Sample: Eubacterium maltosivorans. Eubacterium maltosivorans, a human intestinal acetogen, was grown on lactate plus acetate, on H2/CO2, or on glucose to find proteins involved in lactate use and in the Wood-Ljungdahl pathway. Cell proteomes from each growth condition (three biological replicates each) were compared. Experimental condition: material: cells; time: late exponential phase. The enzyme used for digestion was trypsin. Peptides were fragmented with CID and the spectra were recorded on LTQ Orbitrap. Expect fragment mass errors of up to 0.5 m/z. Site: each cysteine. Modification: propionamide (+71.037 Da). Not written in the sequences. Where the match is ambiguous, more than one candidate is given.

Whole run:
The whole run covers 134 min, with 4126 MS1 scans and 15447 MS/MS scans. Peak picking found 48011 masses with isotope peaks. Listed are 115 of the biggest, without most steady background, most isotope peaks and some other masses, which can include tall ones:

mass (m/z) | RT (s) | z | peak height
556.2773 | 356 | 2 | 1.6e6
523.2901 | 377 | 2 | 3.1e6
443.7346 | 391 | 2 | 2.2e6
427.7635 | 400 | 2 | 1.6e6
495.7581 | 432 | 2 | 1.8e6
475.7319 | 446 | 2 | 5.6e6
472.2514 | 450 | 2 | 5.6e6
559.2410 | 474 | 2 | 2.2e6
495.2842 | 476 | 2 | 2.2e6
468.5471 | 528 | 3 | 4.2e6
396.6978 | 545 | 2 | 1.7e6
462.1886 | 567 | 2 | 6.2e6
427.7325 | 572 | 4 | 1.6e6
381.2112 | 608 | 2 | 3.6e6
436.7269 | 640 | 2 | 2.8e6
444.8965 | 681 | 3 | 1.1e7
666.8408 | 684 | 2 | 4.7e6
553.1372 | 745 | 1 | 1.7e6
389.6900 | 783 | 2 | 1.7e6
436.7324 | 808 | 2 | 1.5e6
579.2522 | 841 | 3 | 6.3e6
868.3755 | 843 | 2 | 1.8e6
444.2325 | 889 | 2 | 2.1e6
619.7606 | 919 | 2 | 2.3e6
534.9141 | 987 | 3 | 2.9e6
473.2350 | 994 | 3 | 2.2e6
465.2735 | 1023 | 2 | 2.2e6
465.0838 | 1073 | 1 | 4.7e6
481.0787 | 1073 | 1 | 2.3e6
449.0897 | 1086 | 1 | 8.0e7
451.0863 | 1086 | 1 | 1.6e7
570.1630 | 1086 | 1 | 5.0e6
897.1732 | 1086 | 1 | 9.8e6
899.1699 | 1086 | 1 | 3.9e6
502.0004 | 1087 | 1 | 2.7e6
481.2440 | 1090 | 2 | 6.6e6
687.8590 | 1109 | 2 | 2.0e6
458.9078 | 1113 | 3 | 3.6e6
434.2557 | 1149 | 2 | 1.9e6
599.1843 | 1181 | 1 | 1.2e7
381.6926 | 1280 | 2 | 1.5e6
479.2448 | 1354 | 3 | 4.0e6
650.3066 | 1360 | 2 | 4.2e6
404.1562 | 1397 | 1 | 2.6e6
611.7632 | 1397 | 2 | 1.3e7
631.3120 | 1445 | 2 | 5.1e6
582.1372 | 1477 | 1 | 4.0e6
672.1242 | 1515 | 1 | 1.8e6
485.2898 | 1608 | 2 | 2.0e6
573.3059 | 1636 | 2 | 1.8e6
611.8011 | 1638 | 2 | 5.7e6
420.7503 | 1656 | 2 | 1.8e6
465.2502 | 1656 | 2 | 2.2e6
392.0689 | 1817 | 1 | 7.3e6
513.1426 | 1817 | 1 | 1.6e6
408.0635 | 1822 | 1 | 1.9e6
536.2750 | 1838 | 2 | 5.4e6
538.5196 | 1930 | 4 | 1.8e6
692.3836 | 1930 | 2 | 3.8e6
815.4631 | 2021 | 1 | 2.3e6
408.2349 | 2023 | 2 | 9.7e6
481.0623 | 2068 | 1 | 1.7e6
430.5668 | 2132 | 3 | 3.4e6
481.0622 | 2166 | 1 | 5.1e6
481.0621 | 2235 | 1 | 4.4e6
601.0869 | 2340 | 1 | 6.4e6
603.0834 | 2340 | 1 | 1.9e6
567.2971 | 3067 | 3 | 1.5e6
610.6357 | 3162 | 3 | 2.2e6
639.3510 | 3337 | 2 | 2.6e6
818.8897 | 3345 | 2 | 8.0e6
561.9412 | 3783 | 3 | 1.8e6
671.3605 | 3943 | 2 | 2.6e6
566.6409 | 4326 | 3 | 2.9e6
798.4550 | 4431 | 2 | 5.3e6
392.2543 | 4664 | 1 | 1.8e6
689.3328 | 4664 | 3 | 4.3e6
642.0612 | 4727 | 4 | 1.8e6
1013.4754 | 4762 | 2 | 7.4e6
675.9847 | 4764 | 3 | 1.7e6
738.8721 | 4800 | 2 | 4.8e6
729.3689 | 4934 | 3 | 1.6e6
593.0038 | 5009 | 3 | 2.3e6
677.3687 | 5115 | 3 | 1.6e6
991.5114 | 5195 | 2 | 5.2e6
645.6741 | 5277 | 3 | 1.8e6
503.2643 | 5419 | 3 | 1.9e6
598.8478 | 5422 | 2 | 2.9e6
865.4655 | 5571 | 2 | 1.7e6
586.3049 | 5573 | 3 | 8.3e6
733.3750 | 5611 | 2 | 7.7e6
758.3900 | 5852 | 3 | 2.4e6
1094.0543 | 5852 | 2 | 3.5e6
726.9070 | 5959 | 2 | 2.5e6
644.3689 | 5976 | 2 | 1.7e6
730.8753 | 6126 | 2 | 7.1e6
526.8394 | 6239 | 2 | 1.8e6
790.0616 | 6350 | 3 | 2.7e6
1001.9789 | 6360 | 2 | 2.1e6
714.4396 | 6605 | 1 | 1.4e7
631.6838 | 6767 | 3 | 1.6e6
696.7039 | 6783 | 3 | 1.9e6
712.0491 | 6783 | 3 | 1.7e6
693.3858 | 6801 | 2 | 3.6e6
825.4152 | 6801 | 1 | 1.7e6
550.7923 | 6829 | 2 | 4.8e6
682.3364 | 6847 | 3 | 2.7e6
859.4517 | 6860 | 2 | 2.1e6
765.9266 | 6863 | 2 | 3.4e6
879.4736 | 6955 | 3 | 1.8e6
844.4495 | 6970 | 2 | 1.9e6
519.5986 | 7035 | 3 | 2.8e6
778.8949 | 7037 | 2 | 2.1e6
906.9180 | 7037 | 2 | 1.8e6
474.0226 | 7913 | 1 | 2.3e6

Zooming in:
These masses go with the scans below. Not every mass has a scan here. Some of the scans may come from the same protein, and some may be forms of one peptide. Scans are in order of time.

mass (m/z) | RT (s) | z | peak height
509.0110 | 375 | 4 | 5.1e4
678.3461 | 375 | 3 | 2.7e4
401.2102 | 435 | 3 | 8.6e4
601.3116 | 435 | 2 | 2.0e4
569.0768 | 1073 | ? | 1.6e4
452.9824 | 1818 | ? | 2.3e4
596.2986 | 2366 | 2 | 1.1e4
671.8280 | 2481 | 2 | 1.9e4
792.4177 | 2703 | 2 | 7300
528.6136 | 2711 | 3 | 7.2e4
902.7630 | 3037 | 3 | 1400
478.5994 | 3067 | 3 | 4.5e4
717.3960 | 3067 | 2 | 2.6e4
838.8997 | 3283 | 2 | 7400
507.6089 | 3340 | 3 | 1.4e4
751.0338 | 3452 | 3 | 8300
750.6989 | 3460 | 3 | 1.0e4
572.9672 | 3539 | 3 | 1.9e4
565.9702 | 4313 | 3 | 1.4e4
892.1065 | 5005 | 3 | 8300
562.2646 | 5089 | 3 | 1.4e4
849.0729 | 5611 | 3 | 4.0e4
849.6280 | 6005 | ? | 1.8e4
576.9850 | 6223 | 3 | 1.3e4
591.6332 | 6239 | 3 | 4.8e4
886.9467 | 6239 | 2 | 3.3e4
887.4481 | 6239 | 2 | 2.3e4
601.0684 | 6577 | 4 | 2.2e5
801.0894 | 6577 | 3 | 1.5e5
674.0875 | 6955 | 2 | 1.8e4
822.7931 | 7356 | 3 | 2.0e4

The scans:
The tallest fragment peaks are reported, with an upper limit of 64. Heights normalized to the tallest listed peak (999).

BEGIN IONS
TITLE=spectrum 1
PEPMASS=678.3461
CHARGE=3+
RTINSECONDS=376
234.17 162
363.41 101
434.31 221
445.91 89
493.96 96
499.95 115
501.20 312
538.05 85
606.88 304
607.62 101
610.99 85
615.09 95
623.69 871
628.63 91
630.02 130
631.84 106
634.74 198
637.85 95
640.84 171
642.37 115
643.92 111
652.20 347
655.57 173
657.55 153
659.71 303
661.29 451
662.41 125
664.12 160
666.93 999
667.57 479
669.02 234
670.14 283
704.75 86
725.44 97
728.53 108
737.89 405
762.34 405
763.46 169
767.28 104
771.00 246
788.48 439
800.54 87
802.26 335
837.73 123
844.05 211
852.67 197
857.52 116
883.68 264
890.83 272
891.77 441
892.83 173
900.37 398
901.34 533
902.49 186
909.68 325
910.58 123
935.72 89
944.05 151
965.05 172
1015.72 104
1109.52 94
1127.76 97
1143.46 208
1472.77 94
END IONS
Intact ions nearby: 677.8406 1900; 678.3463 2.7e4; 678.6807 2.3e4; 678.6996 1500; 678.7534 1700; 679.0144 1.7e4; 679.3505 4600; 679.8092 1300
Explained peaks: y2 +SK = 234.17, y3 +E = 363.41, y4 +A = 434.31, y6 +QV = 661.29, y7 +T = 762.34, y8(2+) +K = 445.91, y11(2+) +NIQ = 623.69, y13(2+) +ND = 737.89, y14(2+) +K = 802.26, y15(2+) +T = 852.67, y16(2+) +N = 909.68, y16(3+) = 606.88, b7 = 788.48, b10 +NIQ = 1143.46, b13(3+) +KTQ = 501.20, b14(2+) +V = 800.54, b16(2+) +AE = 900.37, b17(2+) +S = 944.05, y6+i = 662.41, y7+i = 763.46
Suggested sequence: NTNTKNDNIQKTQVAESK, secure, 99%

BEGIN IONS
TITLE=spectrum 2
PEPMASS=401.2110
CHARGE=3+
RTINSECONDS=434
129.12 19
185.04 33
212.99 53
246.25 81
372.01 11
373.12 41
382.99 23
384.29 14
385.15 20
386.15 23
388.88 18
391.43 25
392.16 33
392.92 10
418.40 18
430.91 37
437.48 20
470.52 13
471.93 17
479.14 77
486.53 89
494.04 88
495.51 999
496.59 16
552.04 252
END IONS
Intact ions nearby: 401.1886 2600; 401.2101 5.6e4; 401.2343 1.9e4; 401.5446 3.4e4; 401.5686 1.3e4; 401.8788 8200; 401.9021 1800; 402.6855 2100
Explained peaks: y2 +VK = 246.25, y6(2+) = 373.12, y7(2+) +D = 430.91, y8(2+) +E = 495.51, y9(2+) +L = 552.04, b2 +VL = 212.99, a2 = 185.04, y8-H2O(2+) or y8-NH3(2+) = 486.53
Suggested sequence: VLEDNNDRVK, secure, 99%

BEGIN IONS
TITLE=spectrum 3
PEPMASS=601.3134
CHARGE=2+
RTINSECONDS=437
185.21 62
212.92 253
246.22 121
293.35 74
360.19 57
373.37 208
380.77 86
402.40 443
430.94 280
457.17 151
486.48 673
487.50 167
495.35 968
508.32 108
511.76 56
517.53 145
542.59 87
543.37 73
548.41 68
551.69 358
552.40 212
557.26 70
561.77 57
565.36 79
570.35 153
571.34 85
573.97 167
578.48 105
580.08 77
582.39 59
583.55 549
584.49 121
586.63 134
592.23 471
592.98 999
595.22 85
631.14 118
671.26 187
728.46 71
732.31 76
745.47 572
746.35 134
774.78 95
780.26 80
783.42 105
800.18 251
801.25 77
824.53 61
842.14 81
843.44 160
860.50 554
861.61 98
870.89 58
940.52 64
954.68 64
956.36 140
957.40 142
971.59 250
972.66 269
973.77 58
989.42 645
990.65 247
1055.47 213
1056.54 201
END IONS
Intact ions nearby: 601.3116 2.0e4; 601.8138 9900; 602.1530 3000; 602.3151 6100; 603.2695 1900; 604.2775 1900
The same neutral mass as scan 2, in a different charge state and at about the same time. Shared peaks include scan 2's b2, y2, y6(2+), y7(2+), y8(2+) and y9(2+).
Explained peaks: y2 +VK = 246.22, y3 +R = 402.40, y5 +ND = 631.14, y6 +N = 745.47, y6(2+) = 373.37, y7 +D = 860.50, y7(2+) = 430.94, y8 +E = 989.42, y8(2+) = 495.35, y9(2+) +L = 551.69, b2 +VL = 212.92, b4 +ED = 457.17, b7 +NND = 800.18, b8 +R = 956.36, b9 +V = 1055.47, y6-NH3 = 728.46, y7-NH3 = 843.44, b7-NH3 = 783.42, a2 = 185.21, parent-H2O(2+) = 592.23, y6+i = 746.35, b7+i = 801.25, y7+i = 861.61
Suggested sequence: VLEDNNDRVK, secure, 99%

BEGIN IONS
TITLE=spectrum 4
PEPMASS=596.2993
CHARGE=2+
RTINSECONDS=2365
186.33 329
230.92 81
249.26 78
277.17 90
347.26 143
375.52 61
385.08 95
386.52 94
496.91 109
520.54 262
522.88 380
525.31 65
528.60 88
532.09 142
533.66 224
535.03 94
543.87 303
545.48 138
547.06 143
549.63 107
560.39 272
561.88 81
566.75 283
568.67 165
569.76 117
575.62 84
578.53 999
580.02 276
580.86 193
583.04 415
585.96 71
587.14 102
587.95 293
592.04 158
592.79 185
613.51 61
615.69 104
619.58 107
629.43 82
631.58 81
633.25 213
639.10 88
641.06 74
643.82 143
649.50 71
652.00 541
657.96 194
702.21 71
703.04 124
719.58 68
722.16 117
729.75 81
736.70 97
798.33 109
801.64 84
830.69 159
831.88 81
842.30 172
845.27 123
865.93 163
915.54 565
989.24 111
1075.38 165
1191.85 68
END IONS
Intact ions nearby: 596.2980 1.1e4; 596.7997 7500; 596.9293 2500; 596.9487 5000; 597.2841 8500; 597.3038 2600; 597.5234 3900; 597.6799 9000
Explained peaks: y3 +SLK = 347.26, y7 = 801.64, y8 +N = 915.54, y9(2+) +E = 522.88, b2 +FE = 277.17, b5 +NEE = 649.50, b7 +PV = 845.27, y5-H2O = 525.31, a2 = 249.26, parent-H2O(2+) = 587.14
Suggested sequence: FENEEPVSLK, favoured, 80%; else another sequence or form, outside chance, 20%

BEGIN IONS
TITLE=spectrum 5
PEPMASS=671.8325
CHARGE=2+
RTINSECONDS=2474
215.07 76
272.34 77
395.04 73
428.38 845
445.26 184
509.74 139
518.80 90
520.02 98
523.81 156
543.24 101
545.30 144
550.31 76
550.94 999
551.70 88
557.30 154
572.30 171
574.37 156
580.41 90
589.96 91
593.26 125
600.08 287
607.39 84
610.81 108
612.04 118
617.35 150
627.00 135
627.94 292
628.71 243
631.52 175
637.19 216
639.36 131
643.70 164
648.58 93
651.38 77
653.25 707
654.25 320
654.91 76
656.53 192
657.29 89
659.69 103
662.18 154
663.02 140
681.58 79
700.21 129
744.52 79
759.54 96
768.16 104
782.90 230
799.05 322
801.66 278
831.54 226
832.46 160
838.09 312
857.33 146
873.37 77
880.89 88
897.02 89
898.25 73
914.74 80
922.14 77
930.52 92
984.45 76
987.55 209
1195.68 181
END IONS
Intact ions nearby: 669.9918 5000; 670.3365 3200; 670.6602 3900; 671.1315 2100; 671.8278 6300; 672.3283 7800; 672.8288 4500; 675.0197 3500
Explained peaks: y4 = 428.38, y5 +E = 557.30, y7 +ED = 801.66, y8 +E = 930.52, y9 +G = 987.55, y10(2+) +L = 550.94, y11(2+) +I = 607.39, y11-H2O = 1195.68, a9 = 984.45
Suggested sequence: EILGEEDEPVGR, secure, 99%

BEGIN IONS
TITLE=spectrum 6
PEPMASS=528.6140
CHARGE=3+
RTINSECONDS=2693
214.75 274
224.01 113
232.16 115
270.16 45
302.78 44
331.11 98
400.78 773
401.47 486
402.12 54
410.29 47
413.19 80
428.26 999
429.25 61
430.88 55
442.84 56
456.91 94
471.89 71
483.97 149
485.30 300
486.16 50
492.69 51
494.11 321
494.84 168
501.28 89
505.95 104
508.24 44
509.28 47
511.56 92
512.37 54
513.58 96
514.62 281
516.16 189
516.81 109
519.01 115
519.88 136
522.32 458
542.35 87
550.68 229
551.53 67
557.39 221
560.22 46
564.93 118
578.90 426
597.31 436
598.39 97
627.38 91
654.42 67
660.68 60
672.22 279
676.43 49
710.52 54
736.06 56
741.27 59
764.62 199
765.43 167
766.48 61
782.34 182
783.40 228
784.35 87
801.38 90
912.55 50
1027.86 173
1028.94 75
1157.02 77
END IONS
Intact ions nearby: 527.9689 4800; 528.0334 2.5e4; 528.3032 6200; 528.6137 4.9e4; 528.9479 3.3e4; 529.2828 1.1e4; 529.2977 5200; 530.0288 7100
Compared with scan 5, this peptide measures about 241.17 Da heavier. The peaks in common include that scan's y4, y5, y7 and y10(2+).
Explained peaks: y2 +GR = 232.16, y3 +V = 331.11, y4 +P = 428.26, y4(2+) = 214.75, y5 +E = 557.39, y6 +D = 672.22, y7 +E = 801.38, y7(2+) = 400.78, y9(2+) +GE = 494.11, y10(2+) +L = 550.68, y13(2+) +KEI = 736.06, b5 = 597.31, b6 +G = 654.42, b7 +E = 783.40, b8 +E = 912.55, b9(2+) +D = 514.62, b10(2+) +E = 578.90, b11(2+) +P = 627.38, y4-H2O = 410.29, b2-H2O = 224.01, b8(2+) or y8-H2O(2+) = 456.91, y4+i = 429.25, b5+i = 598.39, b7+i = 784.35
Suggested sequence: LKEILGEEDEPVGR, secure, 99%

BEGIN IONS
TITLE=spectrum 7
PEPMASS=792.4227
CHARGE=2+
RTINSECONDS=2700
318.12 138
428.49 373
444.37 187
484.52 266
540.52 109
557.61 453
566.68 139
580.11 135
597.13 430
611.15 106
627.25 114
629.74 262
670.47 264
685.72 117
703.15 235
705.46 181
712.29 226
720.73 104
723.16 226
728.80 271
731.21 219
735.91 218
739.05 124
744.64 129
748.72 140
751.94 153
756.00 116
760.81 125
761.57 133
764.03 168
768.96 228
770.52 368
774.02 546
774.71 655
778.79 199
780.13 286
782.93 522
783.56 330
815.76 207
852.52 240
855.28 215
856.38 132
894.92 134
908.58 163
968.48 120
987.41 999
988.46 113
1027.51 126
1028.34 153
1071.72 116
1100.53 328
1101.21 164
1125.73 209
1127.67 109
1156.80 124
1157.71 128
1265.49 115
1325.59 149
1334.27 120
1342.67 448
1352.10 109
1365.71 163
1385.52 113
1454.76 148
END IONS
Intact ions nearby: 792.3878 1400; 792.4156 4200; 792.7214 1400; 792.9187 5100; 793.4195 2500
The same neutral mass as scan 6, in a different charge state and at about the same time. Recurring here: that scan's y4, y5 and y13(2+).
Explained peaks: y4 = 428.49, y5 +E = 557.61, y9 = 987.41, y10 +L = 1100.53, y12 +EI = 1342.67, y13(2+) +K = 735.91, b4 = 484.52, b9 = 1027.51, b10 +E = 1156.80, y12-NH3 = 1325.59, parent-H2O(2+) = 782.93, y9+i = 988.46
Suggested sequence: LKEILGEEDEPVGR, secure, 99%

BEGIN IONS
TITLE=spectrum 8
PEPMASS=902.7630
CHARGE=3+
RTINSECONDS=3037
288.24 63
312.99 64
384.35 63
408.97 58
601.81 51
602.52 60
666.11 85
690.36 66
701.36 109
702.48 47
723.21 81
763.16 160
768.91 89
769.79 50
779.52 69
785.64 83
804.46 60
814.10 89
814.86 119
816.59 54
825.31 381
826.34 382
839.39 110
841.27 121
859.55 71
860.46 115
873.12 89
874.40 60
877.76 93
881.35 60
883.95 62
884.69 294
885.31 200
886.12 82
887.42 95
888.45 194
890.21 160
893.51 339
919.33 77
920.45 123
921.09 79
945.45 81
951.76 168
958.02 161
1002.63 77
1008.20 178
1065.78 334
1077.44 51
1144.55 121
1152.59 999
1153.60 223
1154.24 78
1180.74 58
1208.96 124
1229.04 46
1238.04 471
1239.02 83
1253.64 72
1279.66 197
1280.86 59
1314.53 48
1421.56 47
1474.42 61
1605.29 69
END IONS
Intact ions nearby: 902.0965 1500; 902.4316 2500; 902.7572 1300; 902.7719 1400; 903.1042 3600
Explained peaks: y6 = 701.36, y7 +D = 816.59, y7(2+) = 408.97, y10(2+) +RDD = 601.81, y11(2+) +Q = 666.11, y16(2+) = 893.51, y18(2+) +ND = 1008.20, y19(2+) +D = 1065.78, y20(2+) +C = 1152.59, y20(3+) = 768.91, y21(2+) +I = 1208.96, y22(2+) +G = 1238.04, y22(3+) = 825.31, b3 +TEG = 288.24, b6 +ICD = 690.36, b7 +N = 804.46, b8 +D = 919.33, b10 +GT = 1077.44, b16(2+) = 887.42, b18(2+) +DD = 1002.63, b23(2+) = 1279.66, y16-H2O(2+) = 884.69, y6+i = 702.48
Suggested sequence: TEGICDNDGTALIQRDDDKPETVK via the M+2 peak, favoured, 65%; else TEGICDNDGTALIQ[+0.9840]RDDDKPETVK via the M+1 peak, outside chance, 30%
The 1 Da shift has two readings: isotope or deamidation.

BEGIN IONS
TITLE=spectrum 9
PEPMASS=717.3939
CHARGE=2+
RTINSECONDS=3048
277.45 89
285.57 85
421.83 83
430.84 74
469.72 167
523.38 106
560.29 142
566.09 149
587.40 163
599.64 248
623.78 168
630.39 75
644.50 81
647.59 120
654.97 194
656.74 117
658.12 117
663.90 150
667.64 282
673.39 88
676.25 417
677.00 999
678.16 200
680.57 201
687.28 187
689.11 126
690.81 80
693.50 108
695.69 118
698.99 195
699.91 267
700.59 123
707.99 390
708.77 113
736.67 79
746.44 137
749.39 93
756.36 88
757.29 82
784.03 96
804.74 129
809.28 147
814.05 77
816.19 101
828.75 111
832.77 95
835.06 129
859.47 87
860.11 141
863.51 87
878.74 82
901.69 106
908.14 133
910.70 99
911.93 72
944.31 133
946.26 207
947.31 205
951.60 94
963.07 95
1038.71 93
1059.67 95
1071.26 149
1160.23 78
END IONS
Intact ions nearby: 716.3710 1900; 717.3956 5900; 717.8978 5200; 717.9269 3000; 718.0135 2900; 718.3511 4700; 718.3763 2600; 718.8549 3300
Explained peaks: y7 = 746.44, y8 +L = 859.47, y10 +IS = 1059.67, y11(2+) +A = 566.09, y6-NH3 = 630.39, parent-H2O(2+) = 707.99
Suggested sequence: TSDAISLVTVGDKK, probable, 90%

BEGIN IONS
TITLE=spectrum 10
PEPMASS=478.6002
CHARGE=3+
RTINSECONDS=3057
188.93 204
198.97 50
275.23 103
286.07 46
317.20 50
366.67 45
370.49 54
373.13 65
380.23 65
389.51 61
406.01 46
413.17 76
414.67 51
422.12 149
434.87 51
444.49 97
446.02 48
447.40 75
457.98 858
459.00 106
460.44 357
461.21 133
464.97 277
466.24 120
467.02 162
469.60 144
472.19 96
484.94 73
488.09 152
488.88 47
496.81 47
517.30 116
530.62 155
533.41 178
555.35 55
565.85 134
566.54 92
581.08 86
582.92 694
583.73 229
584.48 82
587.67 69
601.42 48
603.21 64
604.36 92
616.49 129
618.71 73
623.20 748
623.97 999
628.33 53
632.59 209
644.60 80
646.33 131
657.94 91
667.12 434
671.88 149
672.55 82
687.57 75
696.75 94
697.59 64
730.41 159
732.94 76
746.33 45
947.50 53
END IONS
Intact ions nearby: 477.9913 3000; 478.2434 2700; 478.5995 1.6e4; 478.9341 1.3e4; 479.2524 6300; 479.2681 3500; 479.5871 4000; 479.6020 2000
Explained peaks: y2 +KK = 275.23, y4 +GD = 447.40, y7 +VTV = 746.33, y10(2+) +ISL = 530.62, y11(2+) +A = 565.85, y12(2+) +D = 623.20, y13(2+) +S = 667.12, b2 +TS = 188.93, b5 +DAI = 488.09, b13(2+) = 644.60, y9-H2O(2+) = 464.97, y13-H2O(2+) = 657.94, b3-H2O = 286.07
Suggested sequence: TSDAISLVTVGDKK, secure, 99%

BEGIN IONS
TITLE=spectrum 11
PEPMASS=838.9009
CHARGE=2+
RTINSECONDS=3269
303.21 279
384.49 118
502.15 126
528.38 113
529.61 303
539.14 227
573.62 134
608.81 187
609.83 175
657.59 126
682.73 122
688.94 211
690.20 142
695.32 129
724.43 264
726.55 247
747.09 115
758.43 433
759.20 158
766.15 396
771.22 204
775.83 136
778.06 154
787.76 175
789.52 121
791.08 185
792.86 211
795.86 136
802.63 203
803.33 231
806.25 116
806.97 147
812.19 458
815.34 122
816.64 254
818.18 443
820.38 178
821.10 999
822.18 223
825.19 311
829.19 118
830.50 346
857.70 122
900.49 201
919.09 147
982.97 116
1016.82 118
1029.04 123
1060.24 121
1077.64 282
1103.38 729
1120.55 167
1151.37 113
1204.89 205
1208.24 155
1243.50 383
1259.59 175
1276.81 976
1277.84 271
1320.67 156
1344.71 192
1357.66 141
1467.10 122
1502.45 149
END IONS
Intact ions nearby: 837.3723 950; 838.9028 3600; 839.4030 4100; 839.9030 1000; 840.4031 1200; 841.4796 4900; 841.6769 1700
Explained peaks: y2 +QR = 303.21, y4 +LI = 529.61, y7 +GTA = 758.43, y11 = 1276.81, b10 = 1077.64, y11+i = 1277.84
Suggested sequence: TEGICDNDGTALIQR, secure, 99%

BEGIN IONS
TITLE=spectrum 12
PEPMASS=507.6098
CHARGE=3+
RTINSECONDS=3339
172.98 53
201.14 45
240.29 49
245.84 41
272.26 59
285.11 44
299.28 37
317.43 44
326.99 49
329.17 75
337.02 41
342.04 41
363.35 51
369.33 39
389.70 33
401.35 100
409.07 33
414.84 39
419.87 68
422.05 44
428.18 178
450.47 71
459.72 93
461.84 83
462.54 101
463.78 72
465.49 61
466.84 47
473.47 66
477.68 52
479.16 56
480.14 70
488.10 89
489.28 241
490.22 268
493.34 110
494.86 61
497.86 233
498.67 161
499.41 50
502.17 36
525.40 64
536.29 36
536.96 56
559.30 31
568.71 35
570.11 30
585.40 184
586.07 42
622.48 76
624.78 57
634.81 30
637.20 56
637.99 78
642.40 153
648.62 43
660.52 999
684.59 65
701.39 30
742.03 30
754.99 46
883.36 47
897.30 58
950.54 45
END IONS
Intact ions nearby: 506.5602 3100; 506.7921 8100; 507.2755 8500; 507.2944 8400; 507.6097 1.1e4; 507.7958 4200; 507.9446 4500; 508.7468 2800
Explained peaks: y9(2+) = 525.40, y11(2+) +QA = 624.78, y12(2+) +A = 660.52, b2 +TV = 201.14, b3 +A = 272.26
Suggested sequence: TVAQAEALKAFNEK via the M+1 peak, outside chance, 30%; else another sequence or form, favoured, 70%

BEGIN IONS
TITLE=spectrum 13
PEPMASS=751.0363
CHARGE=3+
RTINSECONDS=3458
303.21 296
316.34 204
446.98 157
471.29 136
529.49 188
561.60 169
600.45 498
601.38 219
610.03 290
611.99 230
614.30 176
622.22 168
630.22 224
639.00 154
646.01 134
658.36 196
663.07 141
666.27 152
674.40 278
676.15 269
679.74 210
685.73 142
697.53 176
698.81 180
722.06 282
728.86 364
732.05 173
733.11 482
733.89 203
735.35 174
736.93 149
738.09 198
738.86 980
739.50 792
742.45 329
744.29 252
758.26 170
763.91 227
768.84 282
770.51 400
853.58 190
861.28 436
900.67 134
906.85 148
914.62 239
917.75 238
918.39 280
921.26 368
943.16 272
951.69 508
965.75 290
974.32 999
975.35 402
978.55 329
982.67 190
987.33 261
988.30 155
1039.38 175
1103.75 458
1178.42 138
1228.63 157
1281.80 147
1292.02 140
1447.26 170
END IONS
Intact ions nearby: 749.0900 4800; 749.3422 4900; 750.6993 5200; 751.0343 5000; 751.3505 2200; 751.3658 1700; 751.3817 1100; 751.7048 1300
Against scan 11, this peptide measures about 574.30 Da heavier. The peaks in common include that scan's y2, y4 and y7.
Explained peaks: y2 +QR = 303.21, y4 +LI = 529.49, y5 +A = 600.45, y7 +GT = 758.26, y10 +DN[+0.9840]D = 1103.75, y17(2+) = 951.69, b8 = 861.28, b9 +I = 974.32, b17(2+) = 918.39, b19(2+) +IQ = 1039.38, y17-H2O(2+) = 943.16, b6-NH3 = 658.36, y5+i = 601.38, b9+i = 975.35
Suggested sequence: YNAPKTEGICDN[+0.9840]DGTALIQR, favoured, 65%; else YNAPKTEGICDNDGTALIQR via the M+1 peak, outside chance, 20%
The 1 Da shift has two readings: isotope or deamidation.

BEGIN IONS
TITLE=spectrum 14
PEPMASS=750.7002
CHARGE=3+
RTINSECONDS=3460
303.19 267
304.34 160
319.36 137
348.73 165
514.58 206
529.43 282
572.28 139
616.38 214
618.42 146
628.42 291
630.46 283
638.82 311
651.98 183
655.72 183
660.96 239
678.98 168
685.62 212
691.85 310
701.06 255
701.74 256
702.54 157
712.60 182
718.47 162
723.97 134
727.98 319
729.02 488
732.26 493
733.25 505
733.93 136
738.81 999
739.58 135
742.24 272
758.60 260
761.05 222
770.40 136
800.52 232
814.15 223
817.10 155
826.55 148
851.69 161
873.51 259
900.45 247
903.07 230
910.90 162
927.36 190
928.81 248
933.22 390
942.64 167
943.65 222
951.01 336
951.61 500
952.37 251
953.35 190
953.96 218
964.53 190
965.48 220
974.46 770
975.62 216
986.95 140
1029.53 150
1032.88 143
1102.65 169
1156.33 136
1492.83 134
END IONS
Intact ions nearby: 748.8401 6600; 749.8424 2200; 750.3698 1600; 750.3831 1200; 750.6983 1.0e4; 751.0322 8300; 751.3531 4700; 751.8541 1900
Compared with scan 11, this peptide measures about 573.29 Da heavier. The peaks in common include scan 11's y2, y4 and y7.
Explained peaks: y2 +QR = 303.19, y4 +LI = 529.43, y7 +GTA = 758.60, y8 +D = 873.51, y10 +DN = 1102.65, y11(2+) +C = 638.82, y13(2+) +GI = 723.97, y16(2+) +KTE = 903.07, y17(2+) +P = 951.61, y18(2+) +A = 986.95, b13 = 1492.83, b15-H2O(2+) = 817.10, b18-H2O(2+) = 965.48, b19-H2O(2+) = 1029.53, b9 or b18(2+) = 974.46
Suggested sequence: YNAPKTEGICDNDGTALIQR, secure, 99%

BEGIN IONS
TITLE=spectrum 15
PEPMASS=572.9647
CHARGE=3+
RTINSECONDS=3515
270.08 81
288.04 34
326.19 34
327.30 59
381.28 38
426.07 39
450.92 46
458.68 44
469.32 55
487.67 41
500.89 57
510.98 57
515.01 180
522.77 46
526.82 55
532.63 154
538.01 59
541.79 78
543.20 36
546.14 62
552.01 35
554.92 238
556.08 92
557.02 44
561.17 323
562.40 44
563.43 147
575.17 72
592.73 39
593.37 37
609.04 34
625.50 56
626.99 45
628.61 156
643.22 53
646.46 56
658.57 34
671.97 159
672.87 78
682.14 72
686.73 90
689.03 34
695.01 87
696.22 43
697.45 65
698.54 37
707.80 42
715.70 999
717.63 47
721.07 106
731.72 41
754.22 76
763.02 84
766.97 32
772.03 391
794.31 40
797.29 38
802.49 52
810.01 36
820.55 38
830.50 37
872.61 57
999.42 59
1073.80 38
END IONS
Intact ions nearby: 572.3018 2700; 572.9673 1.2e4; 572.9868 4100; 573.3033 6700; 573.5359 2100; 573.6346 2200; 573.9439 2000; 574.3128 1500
Explained peaks: y11(2+) = 628.61, y12(2+) +S = 671.97, y13(2+) +S = 715.70, y14(3+) +L = 515.01, b6 = 575.17, b10(2+) = 500.89, b3-H2O = 270.08, b15-H2O(2+) or y14-H2O(2+) = 763.02, y14(2+) or b15(2+) = 772.03
Suggested sequence: SSLSSLRPGDSVNLER, secure, 99%

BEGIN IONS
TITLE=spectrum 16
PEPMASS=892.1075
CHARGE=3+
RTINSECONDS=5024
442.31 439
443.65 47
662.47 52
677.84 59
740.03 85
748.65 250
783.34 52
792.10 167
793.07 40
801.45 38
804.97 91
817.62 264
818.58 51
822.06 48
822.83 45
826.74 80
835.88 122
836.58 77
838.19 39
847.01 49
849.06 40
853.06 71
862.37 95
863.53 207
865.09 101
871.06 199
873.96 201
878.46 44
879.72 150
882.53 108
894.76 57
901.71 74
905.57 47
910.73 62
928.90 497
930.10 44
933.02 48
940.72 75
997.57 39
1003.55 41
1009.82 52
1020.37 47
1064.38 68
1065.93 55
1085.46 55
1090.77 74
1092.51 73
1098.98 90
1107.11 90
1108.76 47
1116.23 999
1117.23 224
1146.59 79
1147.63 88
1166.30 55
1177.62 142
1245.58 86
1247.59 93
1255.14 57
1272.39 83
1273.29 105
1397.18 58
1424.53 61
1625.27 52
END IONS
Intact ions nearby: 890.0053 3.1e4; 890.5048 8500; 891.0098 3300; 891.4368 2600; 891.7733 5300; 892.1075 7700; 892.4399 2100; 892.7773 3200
Explained peaks: y4 = 442.31, y7 +PYD = 817.62, y9 +AD = 1003.55, y11 +SS = 1177.62, y23(2+) = 1272.39, b7 = 836.58, b10 +PNV = 1146.59, b11 +V = 1245.58, b13(2+) +HL = 748.65, b14(2+) +S = 792.10, b15(2+) +S = 835.88, b17(2+) +AD = 928.90, b20(2+) +PYD = 1116.23, b20-H2O(2+) = 1107.11, y7+i = 818.58
Suggested sequence: KDTFNETPNVVHLSSADPYDPGLR via the M+2 peak, probable, 90%

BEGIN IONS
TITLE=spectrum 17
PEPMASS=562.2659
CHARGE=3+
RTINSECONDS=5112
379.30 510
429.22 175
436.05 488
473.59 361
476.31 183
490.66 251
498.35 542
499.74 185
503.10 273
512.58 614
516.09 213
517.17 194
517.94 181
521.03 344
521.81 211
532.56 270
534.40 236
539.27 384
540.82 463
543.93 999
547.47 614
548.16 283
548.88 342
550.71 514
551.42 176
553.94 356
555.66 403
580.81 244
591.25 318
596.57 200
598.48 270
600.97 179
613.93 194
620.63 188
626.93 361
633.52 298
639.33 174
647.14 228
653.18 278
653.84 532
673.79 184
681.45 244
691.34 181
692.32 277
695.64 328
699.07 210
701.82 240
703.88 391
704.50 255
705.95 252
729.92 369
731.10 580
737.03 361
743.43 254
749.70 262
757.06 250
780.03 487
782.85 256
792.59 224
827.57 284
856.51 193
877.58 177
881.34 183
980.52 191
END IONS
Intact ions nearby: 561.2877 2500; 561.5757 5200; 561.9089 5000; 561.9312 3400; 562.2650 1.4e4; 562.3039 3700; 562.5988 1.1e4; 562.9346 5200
Explained peaks: -
Suggested sequence: unassigned

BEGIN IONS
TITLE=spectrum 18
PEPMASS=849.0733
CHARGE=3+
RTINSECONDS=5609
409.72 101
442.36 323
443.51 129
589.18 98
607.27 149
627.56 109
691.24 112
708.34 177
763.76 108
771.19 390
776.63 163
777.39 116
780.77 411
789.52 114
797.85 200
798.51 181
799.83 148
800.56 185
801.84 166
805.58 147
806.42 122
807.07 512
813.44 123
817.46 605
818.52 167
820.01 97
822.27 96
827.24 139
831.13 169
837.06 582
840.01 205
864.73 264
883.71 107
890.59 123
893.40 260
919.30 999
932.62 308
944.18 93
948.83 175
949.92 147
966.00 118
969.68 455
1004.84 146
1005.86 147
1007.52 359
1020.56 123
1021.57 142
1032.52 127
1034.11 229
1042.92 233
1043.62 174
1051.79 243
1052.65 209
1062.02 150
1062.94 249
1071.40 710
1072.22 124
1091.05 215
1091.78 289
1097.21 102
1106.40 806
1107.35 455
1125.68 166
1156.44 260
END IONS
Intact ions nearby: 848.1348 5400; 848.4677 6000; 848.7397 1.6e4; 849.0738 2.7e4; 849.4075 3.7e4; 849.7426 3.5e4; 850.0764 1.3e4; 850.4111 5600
Explained peaks: y4 = 442.36, y7 +PYD = 817.46, y8 +D = 932.62, y15(2+) = 813.44, y18(2+) +TPN = 969.68, y19(2+) +E = 1034.11, y20(2+) +N = 1091.05, b5 = 607.27, b6 +T = 708.34, b15(2+) = 807.07, b16(2+) +D = 864.73, b5-H2O or y11(2+) = 589.18, y17(2+) or b8 = 919.30, y4+i = 443.51, y7+i = 818.52
Suggested sequence: DTFNETPNVVHLSSADPYDPGLR via the M+1 peak, probable, 95%

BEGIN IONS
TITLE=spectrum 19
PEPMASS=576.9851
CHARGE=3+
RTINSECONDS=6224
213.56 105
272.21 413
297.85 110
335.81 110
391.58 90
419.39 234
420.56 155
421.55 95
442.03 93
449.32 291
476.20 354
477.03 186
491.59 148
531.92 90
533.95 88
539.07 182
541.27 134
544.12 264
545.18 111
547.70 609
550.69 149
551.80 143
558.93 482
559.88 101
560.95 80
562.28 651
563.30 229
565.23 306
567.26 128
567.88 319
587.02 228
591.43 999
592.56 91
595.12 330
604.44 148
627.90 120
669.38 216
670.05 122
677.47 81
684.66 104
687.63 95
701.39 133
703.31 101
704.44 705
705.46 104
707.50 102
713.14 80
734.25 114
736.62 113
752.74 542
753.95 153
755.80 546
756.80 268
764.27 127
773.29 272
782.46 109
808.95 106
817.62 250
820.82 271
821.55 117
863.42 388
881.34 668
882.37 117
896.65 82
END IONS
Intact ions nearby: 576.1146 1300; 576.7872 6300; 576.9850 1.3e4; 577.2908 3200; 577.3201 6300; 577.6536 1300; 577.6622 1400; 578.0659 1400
Explained peaks: y4 = 476.20, y5 +K = 604.44, b6 = 669.38, b7 +L = 782.46, b13(2+) = 755.80, b14(3+) +E = 547.70
Suggested sequence: DKVVNILTELKEQEA, secure, 99%

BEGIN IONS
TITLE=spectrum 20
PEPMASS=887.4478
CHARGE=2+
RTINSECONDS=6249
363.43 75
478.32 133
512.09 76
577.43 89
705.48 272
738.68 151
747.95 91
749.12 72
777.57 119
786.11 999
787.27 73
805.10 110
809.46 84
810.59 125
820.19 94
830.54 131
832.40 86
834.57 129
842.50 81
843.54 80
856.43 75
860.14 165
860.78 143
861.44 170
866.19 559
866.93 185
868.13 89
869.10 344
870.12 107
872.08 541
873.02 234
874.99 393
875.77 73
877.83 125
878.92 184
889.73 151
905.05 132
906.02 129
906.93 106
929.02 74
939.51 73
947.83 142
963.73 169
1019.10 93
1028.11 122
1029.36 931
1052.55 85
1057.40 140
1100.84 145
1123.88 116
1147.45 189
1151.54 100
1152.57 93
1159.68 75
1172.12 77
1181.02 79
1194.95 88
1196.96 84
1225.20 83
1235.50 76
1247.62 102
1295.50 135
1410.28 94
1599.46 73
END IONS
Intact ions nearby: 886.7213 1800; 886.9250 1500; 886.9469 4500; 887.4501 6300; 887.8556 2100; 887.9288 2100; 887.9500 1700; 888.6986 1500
Explained peaks: y3 +TSR = 363.43, y4 +D = 478.32, y5 +V = 577.43, y6 +Q = 705.48, y7 +E = 834.57, y10 +EAL = 1147.45, y14(2+) = 786.11, b9 = 939.51, b8-NH3 = 809.46
Suggested sequence: MAPVLNEALEQVDTSR via the M+1 peak, secure, 99%

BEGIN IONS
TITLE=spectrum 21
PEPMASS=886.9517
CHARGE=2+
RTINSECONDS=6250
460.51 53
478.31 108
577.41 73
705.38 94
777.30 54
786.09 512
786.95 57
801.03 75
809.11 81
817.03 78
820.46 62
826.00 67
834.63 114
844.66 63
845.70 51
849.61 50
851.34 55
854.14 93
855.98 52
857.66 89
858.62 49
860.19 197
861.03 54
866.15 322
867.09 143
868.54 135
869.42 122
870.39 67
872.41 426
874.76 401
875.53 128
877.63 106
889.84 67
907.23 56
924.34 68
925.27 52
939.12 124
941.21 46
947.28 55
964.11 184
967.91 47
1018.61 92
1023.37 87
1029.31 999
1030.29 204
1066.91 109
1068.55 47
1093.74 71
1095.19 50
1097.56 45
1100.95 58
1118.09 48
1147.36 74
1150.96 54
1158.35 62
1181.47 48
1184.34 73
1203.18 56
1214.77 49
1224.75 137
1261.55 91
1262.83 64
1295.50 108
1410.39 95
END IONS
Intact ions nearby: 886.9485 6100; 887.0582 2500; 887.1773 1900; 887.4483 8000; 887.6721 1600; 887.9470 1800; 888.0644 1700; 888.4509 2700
Explained peaks: y4 = 478.31, y5 +V = 577.41, y6 +Q = 705.38, y7 +E = 834.63, y9 +AL = 1018.61, y11 +NE = 1261.55, y14(2+) +PVL = 786.09, b10 = 1068.55, b12 +QV = 1295.50
Suggested sequence: MAPVLNEALEQVDTSR, secure, 99%

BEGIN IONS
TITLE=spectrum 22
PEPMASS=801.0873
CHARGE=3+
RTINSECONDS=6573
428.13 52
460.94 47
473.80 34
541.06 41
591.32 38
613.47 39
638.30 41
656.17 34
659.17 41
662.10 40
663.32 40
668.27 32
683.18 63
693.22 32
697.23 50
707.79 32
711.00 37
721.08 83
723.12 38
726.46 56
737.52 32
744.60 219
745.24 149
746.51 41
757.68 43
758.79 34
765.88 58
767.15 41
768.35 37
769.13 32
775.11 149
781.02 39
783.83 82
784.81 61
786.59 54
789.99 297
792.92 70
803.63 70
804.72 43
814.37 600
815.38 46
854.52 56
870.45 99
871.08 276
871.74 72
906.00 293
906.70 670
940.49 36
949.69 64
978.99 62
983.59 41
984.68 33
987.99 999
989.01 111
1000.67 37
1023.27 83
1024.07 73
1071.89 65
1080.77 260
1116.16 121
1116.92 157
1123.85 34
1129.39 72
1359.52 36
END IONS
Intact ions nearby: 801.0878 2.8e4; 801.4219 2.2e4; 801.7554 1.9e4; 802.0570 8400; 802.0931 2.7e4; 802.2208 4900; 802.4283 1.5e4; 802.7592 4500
Explained peaks: y14(2+) = 814.37, y15(2+) +I = 870.45, y16(2+) +A = 906.00, y17(2+) +Y = 987.99, y18(2+) +A = 1023.27, y19(2+) +D = 1080.77, y19(3+) = 721.08, y20(2+) +A = 1116.16, y20(3+) = 744.60, b5 = 428.13, b6 +Y = 591.32, b9-H2O = 854.52
Suggested sequence: GIADAYAIPHISTGDLFRENLK, secure, 99%

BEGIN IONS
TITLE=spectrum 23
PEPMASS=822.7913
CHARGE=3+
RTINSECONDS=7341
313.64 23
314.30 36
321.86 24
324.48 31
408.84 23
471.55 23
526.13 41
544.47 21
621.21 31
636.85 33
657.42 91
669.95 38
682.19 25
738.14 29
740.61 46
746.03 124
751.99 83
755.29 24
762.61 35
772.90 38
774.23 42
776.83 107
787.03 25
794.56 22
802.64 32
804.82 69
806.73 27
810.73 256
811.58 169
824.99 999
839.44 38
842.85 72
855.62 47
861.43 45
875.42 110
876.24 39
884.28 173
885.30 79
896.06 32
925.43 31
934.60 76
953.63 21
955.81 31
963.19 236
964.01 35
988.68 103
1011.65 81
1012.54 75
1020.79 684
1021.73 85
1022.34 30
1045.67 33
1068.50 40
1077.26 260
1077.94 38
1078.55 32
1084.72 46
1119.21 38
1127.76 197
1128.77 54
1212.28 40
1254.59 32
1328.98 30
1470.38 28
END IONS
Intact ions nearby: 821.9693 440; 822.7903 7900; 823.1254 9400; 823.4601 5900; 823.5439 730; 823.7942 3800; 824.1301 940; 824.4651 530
Explained peaks: y6 = 544.47, y10 = 955.81, y11 +E = 1084.72, y16(2+) = 776.83, y18(2+) +QS = 884.28, y19(2+) +T = 934.60, y20(2+) +G = 963.19, y21(2+) +D = 1020.79, y22(2+) +I = 1077.26, y23(2+) +T = 1127.76, b3 +LVT = 314.30, y21-H2O(2+) = 1011.65, b20-H2O(2+) = 988.68, y18-H2O(2+) or y18-NH3(2+) = 875.42
Suggested sequence: LVTIDGTQSPAEVAEAIKVALGGAR, secure, 99%

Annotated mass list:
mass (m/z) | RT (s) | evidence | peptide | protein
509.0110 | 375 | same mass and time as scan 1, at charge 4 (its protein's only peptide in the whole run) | NTNTKNDNIQKTQVAESK | secE (rests on one peptide)
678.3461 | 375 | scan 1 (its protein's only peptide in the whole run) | NTNTKNDNIQKTQVAESK | secE (rests on one peptide)
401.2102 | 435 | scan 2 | VLEDNNDRVK | mtnP
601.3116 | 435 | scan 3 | VLEDNNDRVK | mtnP
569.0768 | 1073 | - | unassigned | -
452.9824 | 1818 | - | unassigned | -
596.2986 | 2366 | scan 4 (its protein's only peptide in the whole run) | FENEEPVSLK (uncertain) | Threonine synthase (A0A4V1GLX0), if the peptide is right (rests on one peptide)
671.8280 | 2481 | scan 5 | EILGEEDEPVGR | YicC family protein (A0A4P9C8D9)
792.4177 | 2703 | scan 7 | LKEILGEEDEPVGR | YicC family protein (A0A4P9C8D9)
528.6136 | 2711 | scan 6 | LKEILGEEDEPVGR | YicC family protein (A0A4P9C8D9)
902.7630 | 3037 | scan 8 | TEGICDNDGTALIQRDDDKPETVK via the M+2 peak (uncertain) | adk
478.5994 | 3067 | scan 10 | TSDAISLVTVGDKK | mtnP
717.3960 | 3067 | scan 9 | TSDAISLVTVGDKK | mtnP
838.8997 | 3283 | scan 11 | TEGICDNDGTALIQR | adk
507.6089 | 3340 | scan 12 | TVAQAEALKAFNEK via the M+1 peak (only a guess) | adk, if the peptide is right
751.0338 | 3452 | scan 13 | YNAPKTEGICDN[+0.9840]DGTALIQR (uncertain) | adk
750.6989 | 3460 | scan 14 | YNAPKTEGICDNDGTALIQR | adk
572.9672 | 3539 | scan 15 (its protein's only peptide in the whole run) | SSLSSLRPGDSVNLER | Riboflavin synthase (A0A4P9C7B9) (rests on one peptide)
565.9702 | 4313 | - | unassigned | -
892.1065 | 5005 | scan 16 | KDTFNETPNVVHLSSADPYDPGLR via the M+2 peak | mtnP
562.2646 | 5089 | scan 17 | unassigned | -
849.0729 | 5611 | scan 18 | DTFNETPNVVHLSSADPYDPGLR via the M+1 peak | mtnP
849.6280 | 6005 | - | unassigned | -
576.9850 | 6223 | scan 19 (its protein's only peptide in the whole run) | DKVVNILTELKEQEA | NADH-quinone oxidoreductase subunit NuoE (A0A4P9C6A9) (rests on one peptide)
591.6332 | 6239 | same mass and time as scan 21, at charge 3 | MAPVLNEALEQVDTSR | YicC family protein (A0A4P9C8D9)
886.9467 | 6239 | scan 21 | MAPVLNEALEQVDTSR | YicC family protein (A0A4P9C8D9)
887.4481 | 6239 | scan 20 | MAPVLNEALEQVDTSR via the M+1 peak | YicC family protein (A0A4P9C8D9)
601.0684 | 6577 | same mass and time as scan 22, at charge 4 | GIADAYAIPHISTGDLFRENLK | adk
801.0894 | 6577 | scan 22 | GIADAYAIPHISTGDLFRENLK | adk
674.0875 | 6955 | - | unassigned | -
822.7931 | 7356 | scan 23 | LVTIDGTQSPAEVAEAIKVALGGAR | adk

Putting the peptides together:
- Scans 2, 3, 9, 10, 16 and 18: 4 peptides of S-methyl-5'-thioadenosine phosphorylase (mtnP, A0A4P9CB71). These scans cover residues 35-48, 115-138 and 231-240 of its 250 residues.
- Scans 5, 6, 7, 20 and 21: 3 peptides of YicC family protein (CPZ25_006725, A0A4P9C8D9). These scans cover residues 133-148 and 233-246 of its 293 residues.
- Scans 8, 11, 13, 14, 22 and 23: 5 peptides of Adenylate kinase (adk, A0A4P9C836). These scans cover residues 19-40, 141-169 and 192-216 of its 216 residues. Scan 12 may belong here too.